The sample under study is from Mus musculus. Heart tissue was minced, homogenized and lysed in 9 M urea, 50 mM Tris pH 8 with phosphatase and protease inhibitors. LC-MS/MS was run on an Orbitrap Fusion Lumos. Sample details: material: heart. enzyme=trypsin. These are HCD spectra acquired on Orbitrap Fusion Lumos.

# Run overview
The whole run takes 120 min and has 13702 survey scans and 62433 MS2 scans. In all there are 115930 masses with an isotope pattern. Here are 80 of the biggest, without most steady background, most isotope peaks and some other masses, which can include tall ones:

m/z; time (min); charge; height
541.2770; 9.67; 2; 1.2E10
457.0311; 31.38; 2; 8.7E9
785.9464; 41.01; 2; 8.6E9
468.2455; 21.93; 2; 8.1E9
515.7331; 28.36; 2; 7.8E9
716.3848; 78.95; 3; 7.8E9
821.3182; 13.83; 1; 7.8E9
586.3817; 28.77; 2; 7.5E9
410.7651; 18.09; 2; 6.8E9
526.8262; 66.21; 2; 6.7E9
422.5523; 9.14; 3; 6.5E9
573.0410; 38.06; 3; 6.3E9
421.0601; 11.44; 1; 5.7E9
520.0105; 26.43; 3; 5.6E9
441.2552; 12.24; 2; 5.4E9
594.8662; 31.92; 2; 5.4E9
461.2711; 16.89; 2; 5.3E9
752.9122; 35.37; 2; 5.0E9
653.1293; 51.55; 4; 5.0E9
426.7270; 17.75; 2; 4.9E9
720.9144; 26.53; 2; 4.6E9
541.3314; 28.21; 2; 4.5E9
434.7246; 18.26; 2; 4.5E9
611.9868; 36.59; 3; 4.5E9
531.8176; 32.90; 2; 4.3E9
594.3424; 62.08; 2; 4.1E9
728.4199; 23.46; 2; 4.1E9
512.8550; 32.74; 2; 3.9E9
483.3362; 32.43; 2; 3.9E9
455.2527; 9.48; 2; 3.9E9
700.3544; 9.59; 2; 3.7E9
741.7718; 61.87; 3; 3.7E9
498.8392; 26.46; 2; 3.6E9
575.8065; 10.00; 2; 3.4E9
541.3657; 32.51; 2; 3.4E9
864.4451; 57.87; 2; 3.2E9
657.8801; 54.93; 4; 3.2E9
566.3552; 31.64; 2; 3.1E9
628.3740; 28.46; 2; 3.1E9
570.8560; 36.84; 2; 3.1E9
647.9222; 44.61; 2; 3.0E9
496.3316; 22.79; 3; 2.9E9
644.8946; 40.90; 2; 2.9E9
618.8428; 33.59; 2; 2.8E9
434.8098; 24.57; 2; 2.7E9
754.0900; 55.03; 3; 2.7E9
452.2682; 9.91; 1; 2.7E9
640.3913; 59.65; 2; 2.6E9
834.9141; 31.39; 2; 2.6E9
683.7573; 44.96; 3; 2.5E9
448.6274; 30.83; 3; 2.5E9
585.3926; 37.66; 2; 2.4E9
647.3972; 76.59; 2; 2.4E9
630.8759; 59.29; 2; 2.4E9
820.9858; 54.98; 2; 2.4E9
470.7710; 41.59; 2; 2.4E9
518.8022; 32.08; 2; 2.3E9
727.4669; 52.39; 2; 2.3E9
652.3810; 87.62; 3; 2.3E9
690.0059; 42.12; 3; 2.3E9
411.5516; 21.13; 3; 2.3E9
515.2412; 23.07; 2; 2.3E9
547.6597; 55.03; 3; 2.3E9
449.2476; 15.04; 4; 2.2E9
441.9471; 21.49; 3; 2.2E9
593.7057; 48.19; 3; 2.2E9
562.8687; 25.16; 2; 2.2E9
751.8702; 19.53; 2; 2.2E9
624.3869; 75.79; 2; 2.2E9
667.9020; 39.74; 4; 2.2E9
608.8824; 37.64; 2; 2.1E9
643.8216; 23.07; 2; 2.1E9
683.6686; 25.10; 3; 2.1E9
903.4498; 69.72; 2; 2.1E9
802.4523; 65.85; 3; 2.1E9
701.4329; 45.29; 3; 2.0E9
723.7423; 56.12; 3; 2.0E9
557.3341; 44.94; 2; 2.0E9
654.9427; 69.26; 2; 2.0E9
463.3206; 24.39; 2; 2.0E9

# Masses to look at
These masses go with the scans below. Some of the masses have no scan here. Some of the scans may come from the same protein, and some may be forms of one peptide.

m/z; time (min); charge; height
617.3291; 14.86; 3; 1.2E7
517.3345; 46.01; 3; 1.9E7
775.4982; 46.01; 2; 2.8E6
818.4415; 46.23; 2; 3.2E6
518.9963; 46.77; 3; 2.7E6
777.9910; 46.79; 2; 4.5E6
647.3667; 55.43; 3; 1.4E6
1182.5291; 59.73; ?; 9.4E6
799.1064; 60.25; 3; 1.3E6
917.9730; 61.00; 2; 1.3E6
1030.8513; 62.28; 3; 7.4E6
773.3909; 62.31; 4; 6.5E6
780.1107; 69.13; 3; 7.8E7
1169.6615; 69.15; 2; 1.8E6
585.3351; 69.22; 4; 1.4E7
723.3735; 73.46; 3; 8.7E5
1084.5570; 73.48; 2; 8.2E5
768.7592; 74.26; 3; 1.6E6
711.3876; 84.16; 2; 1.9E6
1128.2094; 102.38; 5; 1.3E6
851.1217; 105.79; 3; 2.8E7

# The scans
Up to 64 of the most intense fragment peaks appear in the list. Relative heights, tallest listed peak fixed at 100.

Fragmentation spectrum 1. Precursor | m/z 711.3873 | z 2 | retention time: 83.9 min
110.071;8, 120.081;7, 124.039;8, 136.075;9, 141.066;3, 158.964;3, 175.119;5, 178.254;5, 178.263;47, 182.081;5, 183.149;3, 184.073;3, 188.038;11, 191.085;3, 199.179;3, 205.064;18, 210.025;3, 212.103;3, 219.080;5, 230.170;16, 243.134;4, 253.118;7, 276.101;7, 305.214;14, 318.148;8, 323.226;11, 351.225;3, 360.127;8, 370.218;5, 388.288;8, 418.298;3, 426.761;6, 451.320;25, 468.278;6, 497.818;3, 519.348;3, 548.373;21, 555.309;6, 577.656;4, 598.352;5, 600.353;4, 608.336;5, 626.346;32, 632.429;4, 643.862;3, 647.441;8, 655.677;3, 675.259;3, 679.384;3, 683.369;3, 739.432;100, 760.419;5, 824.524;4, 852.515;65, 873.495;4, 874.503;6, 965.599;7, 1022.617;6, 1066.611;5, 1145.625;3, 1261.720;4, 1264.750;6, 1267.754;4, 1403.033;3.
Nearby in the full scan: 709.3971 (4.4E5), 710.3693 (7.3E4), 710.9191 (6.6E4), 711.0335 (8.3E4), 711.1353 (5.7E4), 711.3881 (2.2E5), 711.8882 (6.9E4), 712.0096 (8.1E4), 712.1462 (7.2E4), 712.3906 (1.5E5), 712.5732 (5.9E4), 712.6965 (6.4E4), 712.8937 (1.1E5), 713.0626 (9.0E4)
Peak labels: y1 (182.081); y2 (253.118); b1 (468.278); b2 (555.309); b3 (626.346); b4 (739.432); b5 (852.515); b6 (965.599); b7 (1022.617); b3-18 (608.336); a3 (598.352); a5 (824.524); precursor-64(2+) (679.384); M(+15.99)A-28 internal (191.085); GM(+15.99) internal (205.064); M(+15.99)A internal (219.080); GM(+15.99)A internal (276.101); IGM(+15.99) internal (318.148); Y immonium (136.075); tag ion (305.214)
Candidate: (+304.21)-YSALIIGM(+15.99)AY (near certain)

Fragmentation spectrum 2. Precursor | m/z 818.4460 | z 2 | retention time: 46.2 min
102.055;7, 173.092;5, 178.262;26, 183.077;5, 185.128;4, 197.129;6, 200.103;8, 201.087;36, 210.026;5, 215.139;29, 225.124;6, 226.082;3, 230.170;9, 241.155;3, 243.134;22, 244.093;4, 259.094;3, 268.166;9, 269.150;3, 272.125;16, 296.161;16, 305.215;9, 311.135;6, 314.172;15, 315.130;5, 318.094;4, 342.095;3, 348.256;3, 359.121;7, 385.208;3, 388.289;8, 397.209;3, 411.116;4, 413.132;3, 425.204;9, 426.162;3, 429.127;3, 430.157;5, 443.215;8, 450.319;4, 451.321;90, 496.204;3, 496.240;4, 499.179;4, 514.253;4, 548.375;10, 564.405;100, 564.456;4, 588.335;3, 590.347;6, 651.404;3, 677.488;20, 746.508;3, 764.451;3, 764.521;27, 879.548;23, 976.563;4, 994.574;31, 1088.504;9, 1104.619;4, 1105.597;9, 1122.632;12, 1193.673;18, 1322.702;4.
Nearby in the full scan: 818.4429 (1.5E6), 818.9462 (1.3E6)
Peak labels: y1 (451.321); y2 (564.405); y3 (677.488); y4 (764.521); y5 (879.548); y6 (994.574); y7 (1122.632); y8 (1193.673); y9 (1322.702); b2 (243.134); b3 (314.172); b4 (443.215); b5 (514.253); y4-18 (746.508); y6-18 (976.563); y7-18 (1104.619); y8-18(2+) (588.335); b2-18 (225.124); b3-18 (296.161); b4-18 (425.204); b5-18 (496.240); a1 (102.055); a2 (215.139); AE-28 internal (173.092); AE-18 internal (183.077); LA internal (185.128); AQ internal (200.103); AE internal (201.087); QD internal (244.093); AEA internal (272.125); AQD internal (315.130); DDS internal (318.094); QDD internal (359.121); LAEA internal (385.208); AQDD internal (430.157); tag ion (305.215)
Candidate: ELAEAQDDSILK(+304.21) (near certain)

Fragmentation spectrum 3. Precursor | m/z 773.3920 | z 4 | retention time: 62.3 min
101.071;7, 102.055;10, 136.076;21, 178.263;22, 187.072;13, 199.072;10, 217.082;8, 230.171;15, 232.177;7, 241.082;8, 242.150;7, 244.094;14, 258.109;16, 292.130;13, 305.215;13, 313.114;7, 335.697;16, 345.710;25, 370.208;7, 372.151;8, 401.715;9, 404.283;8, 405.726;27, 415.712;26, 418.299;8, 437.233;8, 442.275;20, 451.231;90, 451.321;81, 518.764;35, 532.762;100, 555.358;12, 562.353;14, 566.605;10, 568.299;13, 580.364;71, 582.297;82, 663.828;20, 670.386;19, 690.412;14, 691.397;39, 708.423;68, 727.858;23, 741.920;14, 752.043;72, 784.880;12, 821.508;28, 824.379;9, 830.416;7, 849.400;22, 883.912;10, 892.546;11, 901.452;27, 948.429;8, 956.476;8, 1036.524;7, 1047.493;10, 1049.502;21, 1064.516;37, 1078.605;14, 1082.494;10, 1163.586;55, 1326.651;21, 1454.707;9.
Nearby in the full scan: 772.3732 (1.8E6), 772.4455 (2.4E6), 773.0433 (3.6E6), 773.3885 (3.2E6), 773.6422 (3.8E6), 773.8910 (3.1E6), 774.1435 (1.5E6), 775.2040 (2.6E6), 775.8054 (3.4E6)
Peak labels: y1 (451.321); y2 (580.364); y3 (708.423); y4 (821.508); y5 (892.546); y7 (1078.605); b1 (442.275); b2 (555.358); b3 (670.386); b3(2+) (335.697); b4 (830.416); b4(2+) (415.712); b5 (901.452); b5(2+) (451.231); b6 (1064.516); b6(2+) (532.762); b7 (1163.586); b7(2+) (582.297); b8 (1326.651); b8(2+) (663.828); b9 (1454.707); b9(2+) (727.858); b10(2+) (784.880); b11(2+) (849.400); y2-18 (562.353); y3-18 (690.412); y3-17 (691.397); y3-18(2+) (345.710); b12-18(2+) (883.912); b13-18(2+) (948.429); a6 (1036.524); GE internal (187.072); ES-18 internal (199.072); ES internal (217.082); IQ internal (242.150); NE internal (244.094); QE internal (258.109); YQ internal (292.130); QNE internal (372.151); Q immonium (101.071); E immonium (102.055); Y immonium (136.076); tag ion (305.215)
Candidate: (+304.21)-HIDC(+57.02)AYVYQNESEVGEAIQEK(+304.21) (near certain)

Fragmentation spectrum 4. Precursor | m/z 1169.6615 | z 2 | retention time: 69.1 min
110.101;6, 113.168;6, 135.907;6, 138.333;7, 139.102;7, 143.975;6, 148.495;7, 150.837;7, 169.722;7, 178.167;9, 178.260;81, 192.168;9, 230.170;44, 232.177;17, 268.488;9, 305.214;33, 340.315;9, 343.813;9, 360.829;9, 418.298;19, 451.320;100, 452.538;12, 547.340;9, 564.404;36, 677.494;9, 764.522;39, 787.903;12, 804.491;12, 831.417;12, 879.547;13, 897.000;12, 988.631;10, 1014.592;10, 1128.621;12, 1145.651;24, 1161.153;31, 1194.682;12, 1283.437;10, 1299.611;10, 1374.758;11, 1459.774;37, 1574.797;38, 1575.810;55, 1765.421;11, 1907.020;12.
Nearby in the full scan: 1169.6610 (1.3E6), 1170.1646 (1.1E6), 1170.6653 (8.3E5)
Compared with scan 2, the neutral mass is about 702.43 Da heavier. Recurring here: scan 2's y1, y2, y3, y4 and y5. Moved by the same mass: scan 2's b4 to 1145.651 (b7 here).
Peak labels: y1 (451.320); y2 (564.404); y3 (677.494); y4 (764.522); y5 (879.547); b1 (418.298); b2 (547.340); b7 (1145.651); b10 (1459.774); b11 (1574.797); b11(2+) (787.903); b12(2+) (831.417); b7-17 (1128.621); precursor-17(2+) (1161.153); tag ion (305.214); b11 13C (1575.810)
Candidate: (+304.21)-IERELAEAQDDSILK(+304.21) (near certain)

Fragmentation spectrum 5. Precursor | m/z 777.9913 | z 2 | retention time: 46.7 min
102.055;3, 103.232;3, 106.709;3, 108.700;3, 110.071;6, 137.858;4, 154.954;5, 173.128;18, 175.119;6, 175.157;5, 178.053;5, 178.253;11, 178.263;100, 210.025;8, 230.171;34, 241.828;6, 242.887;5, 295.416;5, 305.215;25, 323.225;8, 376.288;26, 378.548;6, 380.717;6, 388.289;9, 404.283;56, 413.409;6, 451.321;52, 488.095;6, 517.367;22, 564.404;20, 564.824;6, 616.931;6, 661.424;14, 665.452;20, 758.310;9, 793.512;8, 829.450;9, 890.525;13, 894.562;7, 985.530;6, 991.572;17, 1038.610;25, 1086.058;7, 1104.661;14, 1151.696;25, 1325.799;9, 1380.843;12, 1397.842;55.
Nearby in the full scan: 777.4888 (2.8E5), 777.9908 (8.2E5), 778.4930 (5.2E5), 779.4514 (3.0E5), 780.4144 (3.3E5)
Peak labels: y1 (451.321); y2 (564.404); y3 (665.452); y4 (793.512); y5 (894.562); y7 (1038.610); y8 (1151.696); b1 (404.283); b2 (517.367); b4 (661.424); b6 (890.525); b7 (991.572); b8 (1104.661); a1 (376.288); tag ion (305.215)
Candidate: (+304.21)-VIGSTQTIK(+304.21) (near certain)

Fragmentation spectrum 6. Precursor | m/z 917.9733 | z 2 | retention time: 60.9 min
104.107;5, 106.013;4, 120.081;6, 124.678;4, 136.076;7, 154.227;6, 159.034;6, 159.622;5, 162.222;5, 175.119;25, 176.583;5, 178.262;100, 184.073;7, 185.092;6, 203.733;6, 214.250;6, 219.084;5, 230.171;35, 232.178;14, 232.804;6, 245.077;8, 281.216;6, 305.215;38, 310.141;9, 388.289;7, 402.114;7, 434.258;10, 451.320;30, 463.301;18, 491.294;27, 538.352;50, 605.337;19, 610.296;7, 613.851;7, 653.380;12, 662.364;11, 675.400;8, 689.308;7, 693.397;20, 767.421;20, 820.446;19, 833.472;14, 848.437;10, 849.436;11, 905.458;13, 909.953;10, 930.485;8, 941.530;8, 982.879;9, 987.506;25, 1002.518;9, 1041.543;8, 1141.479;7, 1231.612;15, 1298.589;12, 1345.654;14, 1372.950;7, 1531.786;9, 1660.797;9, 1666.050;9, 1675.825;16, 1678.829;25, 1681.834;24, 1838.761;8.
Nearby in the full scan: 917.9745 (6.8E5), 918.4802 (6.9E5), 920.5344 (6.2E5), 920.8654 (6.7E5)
Peak labels: y1 (451.320); y2 (538.352); y3 (653.380); y4 (767.421); y5 (930.485); y6 (987.506); b1 (491.294); b2 (605.337); b3 (662.364); b4 (848.437); b5 (905.458); a1 (463.301); a4 (820.446); Y immonium (136.076); tag ion (305.215)
Candidate: (+304.21)-WNGWGYNDSK(+304.21) (near certain)

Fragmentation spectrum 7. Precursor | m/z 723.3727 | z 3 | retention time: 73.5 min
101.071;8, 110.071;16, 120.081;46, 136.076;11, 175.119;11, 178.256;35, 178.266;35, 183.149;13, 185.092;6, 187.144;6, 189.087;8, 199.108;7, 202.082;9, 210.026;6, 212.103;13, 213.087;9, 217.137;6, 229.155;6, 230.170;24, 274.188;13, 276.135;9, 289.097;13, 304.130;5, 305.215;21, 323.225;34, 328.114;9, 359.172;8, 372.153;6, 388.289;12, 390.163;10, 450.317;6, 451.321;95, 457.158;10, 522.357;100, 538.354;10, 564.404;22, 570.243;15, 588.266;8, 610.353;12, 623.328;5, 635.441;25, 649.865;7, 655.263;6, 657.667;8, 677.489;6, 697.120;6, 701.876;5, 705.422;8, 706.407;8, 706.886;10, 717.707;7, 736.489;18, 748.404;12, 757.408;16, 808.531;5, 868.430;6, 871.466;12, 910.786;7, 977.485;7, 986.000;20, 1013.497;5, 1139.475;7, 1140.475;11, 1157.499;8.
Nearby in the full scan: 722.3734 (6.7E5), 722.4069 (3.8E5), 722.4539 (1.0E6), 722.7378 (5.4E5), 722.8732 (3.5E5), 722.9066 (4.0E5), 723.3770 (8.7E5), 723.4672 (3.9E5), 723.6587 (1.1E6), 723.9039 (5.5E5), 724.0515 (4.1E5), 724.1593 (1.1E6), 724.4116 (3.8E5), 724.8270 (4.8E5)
Peak labels: y1 (451.321); y2 (522.357); y3 (635.441); y4 (736.489); b2 (189.087); b4 (390.163); b6 (588.266); b11 (1157.499); b4-18 (372.153); b11-17 (1140.475); PDD internal (328.114); PDDE internal (457.158); PDDEL internal (570.243); Q immonium (101.071); F immonium (120.081); tag ion (305.215)
Candidate: TSNSPTPDDELFQTLAK(+304.21) (near certain)

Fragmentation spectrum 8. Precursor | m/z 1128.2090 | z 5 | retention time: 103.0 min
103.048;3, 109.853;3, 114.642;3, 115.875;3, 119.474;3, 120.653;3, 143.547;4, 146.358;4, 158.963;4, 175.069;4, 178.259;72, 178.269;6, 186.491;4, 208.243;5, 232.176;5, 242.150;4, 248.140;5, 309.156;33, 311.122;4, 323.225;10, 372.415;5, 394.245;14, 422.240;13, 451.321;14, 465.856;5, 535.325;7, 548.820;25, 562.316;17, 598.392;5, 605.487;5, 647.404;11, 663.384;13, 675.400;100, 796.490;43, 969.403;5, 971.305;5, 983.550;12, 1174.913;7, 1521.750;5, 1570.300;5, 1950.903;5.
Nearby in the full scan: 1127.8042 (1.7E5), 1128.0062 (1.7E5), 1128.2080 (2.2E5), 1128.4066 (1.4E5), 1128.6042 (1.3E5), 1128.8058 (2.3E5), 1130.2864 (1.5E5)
Peak labels: none made
Candidate: unknown

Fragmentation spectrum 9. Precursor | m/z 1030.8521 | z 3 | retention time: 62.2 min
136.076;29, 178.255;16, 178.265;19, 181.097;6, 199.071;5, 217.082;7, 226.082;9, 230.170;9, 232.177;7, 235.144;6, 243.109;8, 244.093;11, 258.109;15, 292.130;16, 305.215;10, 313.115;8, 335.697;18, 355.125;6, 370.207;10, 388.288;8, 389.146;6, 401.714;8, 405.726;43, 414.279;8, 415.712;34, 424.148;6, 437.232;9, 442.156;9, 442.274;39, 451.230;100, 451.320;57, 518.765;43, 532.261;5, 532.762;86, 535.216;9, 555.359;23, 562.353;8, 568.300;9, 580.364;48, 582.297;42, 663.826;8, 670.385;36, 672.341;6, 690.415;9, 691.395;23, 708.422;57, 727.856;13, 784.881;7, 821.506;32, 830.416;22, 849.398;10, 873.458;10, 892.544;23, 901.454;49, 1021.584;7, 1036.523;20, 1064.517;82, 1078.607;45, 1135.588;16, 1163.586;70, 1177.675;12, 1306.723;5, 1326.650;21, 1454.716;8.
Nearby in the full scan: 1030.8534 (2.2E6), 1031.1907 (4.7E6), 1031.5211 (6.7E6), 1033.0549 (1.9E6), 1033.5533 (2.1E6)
Same neutral mass as scan 3, in a different charge state and at about the same time. Shared peaks include that scan's b10(2+), b11(2+), y1, y2, y3, y4, y5 and y7.
Peak labels: y1 (451.320); y2 (580.364); y3 (708.422); y4 (821.506); y5 (892.544); y6 (1021.584); y7 (1078.607); y8 (1177.675); y9 (1306.723); b1 (442.274); b2 (555.359); b3 (670.385); b3(2+) (335.697); b4 (830.416); b4(2+) (415.712); b5 (901.454); b5(2+) (451.230); b6 (1064.517); b6(2+) (532.762); b7 (1163.586); b7(2+) (582.297); b8 (1326.650); b8(2+) (663.826); b9 (1454.716); b9(2+) (727.856); b10(2+) (784.881); b11(2+) (849.398); y2-18 (562.353); y3-18 (690.415); y3-17 (691.395); a1 (414.279); a5 (873.458); a6 (1036.523); a7 (1135.588); ES-18 internal (199.071); ES internal (217.082); NE-18 internal (226.082); QN internal (243.109); NE internal (244.093); QE internal (258.109); YQ internal (292.130); YQNE internal (535.216); Y immonium (136.076); tag ion (305.215)
Candidate: (+304.21)-HIDC(+57.02)AYVYQNESEVGEAIQEK(+304.21) (near certain)

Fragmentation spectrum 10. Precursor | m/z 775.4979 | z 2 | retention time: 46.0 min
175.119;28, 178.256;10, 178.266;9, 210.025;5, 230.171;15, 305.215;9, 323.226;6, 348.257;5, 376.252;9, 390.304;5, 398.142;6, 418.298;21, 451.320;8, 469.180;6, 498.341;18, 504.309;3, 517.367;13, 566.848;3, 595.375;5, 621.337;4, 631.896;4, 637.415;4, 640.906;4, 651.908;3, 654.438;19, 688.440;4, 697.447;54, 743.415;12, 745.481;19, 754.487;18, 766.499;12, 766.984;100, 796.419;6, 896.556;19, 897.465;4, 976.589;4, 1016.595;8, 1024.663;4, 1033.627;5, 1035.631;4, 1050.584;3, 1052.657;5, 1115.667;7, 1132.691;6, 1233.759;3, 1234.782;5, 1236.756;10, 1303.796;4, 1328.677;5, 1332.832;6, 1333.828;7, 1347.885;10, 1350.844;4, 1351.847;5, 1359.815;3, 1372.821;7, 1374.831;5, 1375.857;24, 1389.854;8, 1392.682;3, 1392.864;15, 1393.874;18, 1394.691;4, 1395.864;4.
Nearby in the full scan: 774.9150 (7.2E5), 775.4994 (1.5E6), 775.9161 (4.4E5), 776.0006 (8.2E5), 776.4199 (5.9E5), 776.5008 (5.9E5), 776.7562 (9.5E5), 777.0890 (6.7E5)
Peak labels: y1 (175.119); y4 (498.341); y8 (1033.627); y9 (1132.691); y9(2+) (566.848); b1 (418.298); b2 (517.367); b3 (654.438); b5 (896.556); b6 (1052.657); b8(2+) (631.896); b9 (1375.857); b9(2+) (688.440); y5-17 (637.415); y8-17 (1016.595); y9-17 (1115.667); b6-17 (1035.631); a1 (390.304); a6 (1024.663); a9 (1347.885); precursor-18(2+) (766.499); precursor-17(2+) (766.984); tag ion (305.215)
Candidate: (+304.21)-LVHIERPILR (near certain)

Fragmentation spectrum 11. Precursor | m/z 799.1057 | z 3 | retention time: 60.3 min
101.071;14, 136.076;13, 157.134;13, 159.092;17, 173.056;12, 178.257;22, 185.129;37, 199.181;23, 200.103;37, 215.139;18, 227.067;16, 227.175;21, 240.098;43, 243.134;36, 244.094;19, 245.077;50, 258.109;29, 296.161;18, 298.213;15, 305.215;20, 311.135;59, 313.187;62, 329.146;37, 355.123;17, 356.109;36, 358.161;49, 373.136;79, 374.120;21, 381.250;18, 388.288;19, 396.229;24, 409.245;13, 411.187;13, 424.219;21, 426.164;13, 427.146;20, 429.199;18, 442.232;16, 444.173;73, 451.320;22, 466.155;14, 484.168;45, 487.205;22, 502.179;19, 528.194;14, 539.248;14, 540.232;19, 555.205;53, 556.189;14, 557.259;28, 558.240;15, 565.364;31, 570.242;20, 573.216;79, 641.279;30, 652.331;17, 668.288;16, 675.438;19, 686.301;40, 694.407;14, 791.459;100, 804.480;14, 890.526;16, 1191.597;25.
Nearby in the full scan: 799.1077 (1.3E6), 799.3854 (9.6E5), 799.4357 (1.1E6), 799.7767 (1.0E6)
Peak labels: y1 (451.320); y2 (565.364); y3 (694.407); y4 (791.459); y4(2+) (396.229); y5 (890.526); b2 (243.134); b3 (675.438); b4 (804.480); a2 (215.139); W immonium (159.092); tag ion (305.215)
Candidate: ELK(+304.21)ETEGWDIVPENK(+304.21) (near certain)

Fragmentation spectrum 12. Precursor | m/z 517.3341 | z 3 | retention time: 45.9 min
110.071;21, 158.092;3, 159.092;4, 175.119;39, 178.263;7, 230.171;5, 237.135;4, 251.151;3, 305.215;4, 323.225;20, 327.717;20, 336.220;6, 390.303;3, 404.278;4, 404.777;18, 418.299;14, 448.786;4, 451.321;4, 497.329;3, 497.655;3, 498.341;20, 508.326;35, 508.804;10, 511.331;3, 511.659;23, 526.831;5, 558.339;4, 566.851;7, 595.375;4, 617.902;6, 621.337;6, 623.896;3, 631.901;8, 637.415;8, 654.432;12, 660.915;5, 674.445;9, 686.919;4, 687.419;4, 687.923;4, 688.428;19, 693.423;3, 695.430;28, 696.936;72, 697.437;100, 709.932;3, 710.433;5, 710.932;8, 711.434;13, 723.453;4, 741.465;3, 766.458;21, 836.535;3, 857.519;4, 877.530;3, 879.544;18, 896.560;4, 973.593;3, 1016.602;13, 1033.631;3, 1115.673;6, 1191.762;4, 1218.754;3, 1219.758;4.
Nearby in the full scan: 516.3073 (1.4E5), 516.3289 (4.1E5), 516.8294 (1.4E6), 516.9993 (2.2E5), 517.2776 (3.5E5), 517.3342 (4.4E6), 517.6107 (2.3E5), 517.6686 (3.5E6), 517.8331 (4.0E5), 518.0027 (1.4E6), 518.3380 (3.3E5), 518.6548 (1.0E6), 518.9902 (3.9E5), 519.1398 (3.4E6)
The same neutral mass as scan 10, at another charge and at about the same time. Recurring here: that scan's b1, b3, b5, b8(2+), y1, y4, y8 and y9(2+).
Peak labels: y1 (175.119); y4 (498.341); y8 (1033.631); y9(2+) (566.851); b1 (418.299); b3 (654.432); b3(2+) (327.717); b5 (896.560); b5(2+) (448.786); b6(2+) (526.831); b8(2+) (631.901); y1-17 (158.092); y5-17 (637.415); y6-17 (766.458); y7-17 (879.544); y8-17 (1016.602); y8-17(2+) (508.804); y9-17 (1115.673); y9-17(2+) (558.339); a1 (390.303); precursor-18(3+) (511.331); precursor-17(3+) (511.659); VH internal (237.135); HI internal (251.151); H immonium (110.071); tag ion (305.215)
Candidate: (+304.21)-LVHIERPILR (near certain)

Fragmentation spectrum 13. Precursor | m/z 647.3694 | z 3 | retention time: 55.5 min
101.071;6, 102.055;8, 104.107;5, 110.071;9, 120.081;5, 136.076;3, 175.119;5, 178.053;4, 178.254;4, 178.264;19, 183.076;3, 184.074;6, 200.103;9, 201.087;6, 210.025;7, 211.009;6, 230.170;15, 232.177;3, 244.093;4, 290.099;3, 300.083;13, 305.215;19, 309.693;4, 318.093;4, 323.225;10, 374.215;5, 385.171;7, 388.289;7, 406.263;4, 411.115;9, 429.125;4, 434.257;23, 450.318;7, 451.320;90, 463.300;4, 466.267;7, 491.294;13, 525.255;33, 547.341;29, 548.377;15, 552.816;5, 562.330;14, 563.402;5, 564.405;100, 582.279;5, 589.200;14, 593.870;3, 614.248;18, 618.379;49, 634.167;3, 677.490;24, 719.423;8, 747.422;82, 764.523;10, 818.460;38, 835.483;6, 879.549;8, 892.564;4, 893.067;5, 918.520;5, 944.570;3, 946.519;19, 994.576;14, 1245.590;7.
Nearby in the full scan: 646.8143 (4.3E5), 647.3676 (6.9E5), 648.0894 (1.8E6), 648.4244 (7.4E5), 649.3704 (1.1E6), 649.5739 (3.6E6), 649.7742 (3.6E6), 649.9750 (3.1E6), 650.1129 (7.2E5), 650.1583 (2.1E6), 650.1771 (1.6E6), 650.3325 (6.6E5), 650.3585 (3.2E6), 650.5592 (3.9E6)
Relative to scan 2, the neutral mass is about 304.21 Da heavier. Recurring here: that scan's y1, y2, y3, y4, y5 and y6. Shifted by that mass: that scan's b2 to 547.341, b3 to 618.379, b4 to 747.422, b5 to 818.460.
Peak labels: y1 (451.320); y2 (564.405); y3 (677.490); y4 (764.523); y5 (879.549); y6 (994.576); b1 (434.257); b2 (547.341); b3 (618.379); b4 (747.422); b5 (818.460); b6 (946.519); y7-18(2+) (552.816); b9-18 (1245.590); a1 (406.263); a4 (719.423); a6 (918.520); AE-18 internal (183.076); AQ internal (200.103); AE internal (201.087); QD internal (244.093); DDS-18 internal (300.083); DDS internal (318.093); Q immonium (101.071); E immonium (102.055); tag ion (305.215)
Candidate: (+304.21)-ELAEAQDDSILK(+304.21) (near certain)

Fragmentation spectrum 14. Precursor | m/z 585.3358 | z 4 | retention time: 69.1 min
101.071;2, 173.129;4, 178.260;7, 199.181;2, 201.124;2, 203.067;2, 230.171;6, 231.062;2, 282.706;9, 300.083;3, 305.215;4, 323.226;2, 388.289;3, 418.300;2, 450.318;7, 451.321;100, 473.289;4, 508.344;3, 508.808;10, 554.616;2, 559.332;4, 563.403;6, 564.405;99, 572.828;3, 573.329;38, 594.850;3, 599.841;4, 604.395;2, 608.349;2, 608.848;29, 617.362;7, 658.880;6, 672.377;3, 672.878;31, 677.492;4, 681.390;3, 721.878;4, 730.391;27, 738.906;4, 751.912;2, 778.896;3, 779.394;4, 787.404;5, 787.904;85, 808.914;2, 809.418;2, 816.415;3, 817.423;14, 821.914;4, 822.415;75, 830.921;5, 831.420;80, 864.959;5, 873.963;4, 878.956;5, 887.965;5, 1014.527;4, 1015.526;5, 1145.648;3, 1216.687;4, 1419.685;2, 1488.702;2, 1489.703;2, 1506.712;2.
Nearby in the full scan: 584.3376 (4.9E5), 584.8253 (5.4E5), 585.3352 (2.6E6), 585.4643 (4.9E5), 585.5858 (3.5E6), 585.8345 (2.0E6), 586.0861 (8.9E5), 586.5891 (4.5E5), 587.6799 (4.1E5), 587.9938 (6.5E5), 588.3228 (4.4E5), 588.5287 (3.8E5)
The same neutral mass as scan 4, in a different charge state and at about the same time. Shared peaks include scan 4's b1, b7, b11(2+), b12(2+), y1, y2 and y3.
Peak labels: y1 (451.321); y2 (564.405); y2(2+) (282.706); y3 (677.492); b1 (418.300); b5(2+) (473.289); b6(2+) (508.808); b7 (1145.648); b7(2+) (573.329); b8 (1216.687); b8(2+) (608.848); b9(2+) (672.878); b10(2+) (730.391); b11(2+) (787.904); b12(2+) (831.420); b13(2+) (887.965); b8-18(2+) (599.841); b10-17(2+) (721.878); b11-18(2+) (778.896); b11-17(2+) (779.394); b12-18(2+) (822.415); b13-18(2+) (878.956); SI-28 internal (173.129); SI internal (201.124); DS internal (203.067); DD internal (231.062); Q immonium (101.071); tag ion (305.215)
Candidate: (+304.21)-IERELAEAQDDSILK(+304.21) (near certain)

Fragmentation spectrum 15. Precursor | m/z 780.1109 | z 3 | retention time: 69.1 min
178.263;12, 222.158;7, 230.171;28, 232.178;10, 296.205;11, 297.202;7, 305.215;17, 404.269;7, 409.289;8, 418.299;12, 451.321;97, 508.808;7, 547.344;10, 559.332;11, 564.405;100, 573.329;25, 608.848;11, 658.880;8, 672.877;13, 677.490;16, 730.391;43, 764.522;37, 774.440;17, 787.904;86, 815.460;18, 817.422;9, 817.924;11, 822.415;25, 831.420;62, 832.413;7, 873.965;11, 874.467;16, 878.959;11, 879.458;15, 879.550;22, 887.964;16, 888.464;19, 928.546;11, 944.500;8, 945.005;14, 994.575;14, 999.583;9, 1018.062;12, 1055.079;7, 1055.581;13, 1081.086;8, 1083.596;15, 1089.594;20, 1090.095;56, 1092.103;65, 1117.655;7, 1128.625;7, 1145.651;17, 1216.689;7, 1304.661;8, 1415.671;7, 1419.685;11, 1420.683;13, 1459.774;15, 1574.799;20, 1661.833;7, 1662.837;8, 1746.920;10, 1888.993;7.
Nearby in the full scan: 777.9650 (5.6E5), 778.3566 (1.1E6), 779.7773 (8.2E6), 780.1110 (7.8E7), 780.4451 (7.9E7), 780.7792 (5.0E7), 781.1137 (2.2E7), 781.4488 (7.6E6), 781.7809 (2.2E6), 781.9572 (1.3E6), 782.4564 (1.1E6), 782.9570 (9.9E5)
The same neutral mass as scan 4, at another charge and at about the same time. Shared peaks include that scan's b11, b11(2+), b12(2+), y1, y2, y3, y4 and y5.
Peak labels: y1 (451.321); y2 (564.405); y3 (677.490); y4 (764.522); y5 (879.550); y6 (994.575); b1 (418.299); b2 (547.344); b6(2+) (508.808); b7 (1145.651); b7(2+) (573.329); b8 (1216.689); b8(2+) (608.848); b9(2+) (672.877); b10 (1459.774); b10(2+) (730.391); b11 (1574.799); b11(2+) (787.904); b12 (1661.833); b12(2+) (831.420); b13(2+) (887.964); b14(2+) (944.500); b4-17 (815.460); b5-17 (928.546); b6-17 (999.583); b7-17 (1128.625); b12-18(2+) (822.415); b13-18(2+) (878.959); a7 (1117.655); precursor-17(3+) (774.440); tag ion (305.215); b13-18(2+) 13C (879.458); b13(2+) 13C (888.464); b14(2+) 13C (945.005); b12 13C (1662.837)
Candidate: (+304.21)-IERELAEAQDDSILK(+304.21) (near certain)

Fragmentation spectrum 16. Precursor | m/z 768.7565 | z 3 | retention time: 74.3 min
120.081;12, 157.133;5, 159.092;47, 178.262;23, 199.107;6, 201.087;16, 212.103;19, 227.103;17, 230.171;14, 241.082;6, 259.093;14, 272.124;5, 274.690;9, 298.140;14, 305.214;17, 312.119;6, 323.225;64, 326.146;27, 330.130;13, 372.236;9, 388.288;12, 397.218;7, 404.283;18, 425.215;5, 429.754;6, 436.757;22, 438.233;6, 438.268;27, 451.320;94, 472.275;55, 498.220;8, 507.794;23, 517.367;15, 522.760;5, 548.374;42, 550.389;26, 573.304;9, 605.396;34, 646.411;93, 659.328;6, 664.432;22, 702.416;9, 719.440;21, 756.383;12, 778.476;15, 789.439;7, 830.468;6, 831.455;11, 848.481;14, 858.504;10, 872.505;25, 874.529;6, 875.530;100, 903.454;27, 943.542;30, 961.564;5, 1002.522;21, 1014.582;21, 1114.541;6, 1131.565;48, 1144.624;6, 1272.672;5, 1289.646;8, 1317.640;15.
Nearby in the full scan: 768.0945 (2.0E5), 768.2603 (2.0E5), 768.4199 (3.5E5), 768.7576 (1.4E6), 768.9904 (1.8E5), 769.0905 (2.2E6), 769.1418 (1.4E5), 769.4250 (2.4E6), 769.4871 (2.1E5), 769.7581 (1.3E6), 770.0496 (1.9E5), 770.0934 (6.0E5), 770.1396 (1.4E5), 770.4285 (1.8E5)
Peak labels: y1 (451.320); y2 (548.374); y2(2+) (274.690); y3 (605.396); y4 (719.440); y5 (848.481); y6 (961.564); b1 (404.283); b2 (517.367); b3 (646.411); b5 (872.505); b6 (943.542); b7 (1014.582); b9 (1272.672); y4-17 (702.416); y5-18 (830.468); y5-17 (831.455); y8-17 (1144.624); EP-28 internal (199.107); EA internal (201.087); EP internal (227.103); EE-18 internal (241.082); EE internal (259.093); EAA internal (272.124); PEA internal (298.140); AEE-18 internal (312.119); AEE internal (330.130); PEAAE internal (498.220); tag ion (305.214)
Candidate: (+304.21)-VLEPEAAEEALENGPK(+304.21) (near certain)

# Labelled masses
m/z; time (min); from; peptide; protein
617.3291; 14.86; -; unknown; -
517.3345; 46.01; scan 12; (+304.21)-LVHIERPILR; Dnpep
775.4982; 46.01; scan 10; (+304.21)-LVHIERPILR; Dnpep
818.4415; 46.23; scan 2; ELAEAQDDSILK(+304.21); Atp5me
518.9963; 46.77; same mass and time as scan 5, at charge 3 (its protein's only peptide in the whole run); (+304.21)-VIGSTQTIK(+304.21); Ces2g (rests on one peptide)
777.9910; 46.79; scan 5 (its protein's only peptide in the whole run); (+304.21)-VIGSTQTIK(+304.21); Ces2g (rests on one peptide)
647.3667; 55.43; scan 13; (+304.21)-ELAEAQDDSILK(+304.21); Atp5me
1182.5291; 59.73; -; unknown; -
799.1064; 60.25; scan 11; ELK(+304.21)ETEGWDIVPENK(+304.21); Dnpep
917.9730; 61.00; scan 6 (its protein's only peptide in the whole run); (+304.21)-WNGWGYNDSK(+304.21); Agps (rests on one peptide)
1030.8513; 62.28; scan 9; (+304.21)-HIDC(+57.02)AYVYQNESEVGEAIQEK(+304.21); Akr1b10
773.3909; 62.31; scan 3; (+304.21)-HIDC(+57.02)AYVYQNESEVGEAIQEK(+304.21); Akr1b10
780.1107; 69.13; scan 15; (+304.21)-IERELAEAQDDSILK(+304.21); Atp5me
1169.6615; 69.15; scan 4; (+304.21)-IERELAEAQDDSILK(+304.21); Atp5me
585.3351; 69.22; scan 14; (+304.21)-IERELAEAQDDSILK(+304.21); Atp5me
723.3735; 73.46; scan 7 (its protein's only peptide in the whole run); TSNSPTPDDELFQTLAK(+304.21); Cpn1 (rests on one peptide)
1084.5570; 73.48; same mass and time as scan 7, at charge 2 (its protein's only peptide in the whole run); TSNSPTPDDELFQTLAK(+304.21); Cpn1 (rests on one peptide)
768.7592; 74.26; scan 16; (+304.21)-VLEPEAAEEALENGPK(+304.21); Acbd3
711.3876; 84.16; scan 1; (+304.21)-YSALIIGM(+15.99)AY; Atp5me
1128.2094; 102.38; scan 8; unknown; -
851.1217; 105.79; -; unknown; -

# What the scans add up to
- Scans 1, 2, 4, 13, 14 and 15: 3 peptides of ATP synthase F(0) complex subunit e, mitochondrial (Atp5me, Q06185). These scans cover residues 16-25 and 57-71 of its 71 residues.
- Scans 10, 11 and 12: 2 peptides of Aspartyl aminopeptidase (Dnpep, Q9Z2W0). These scans cover residues 47-61 and 152-161 of its 473 residues.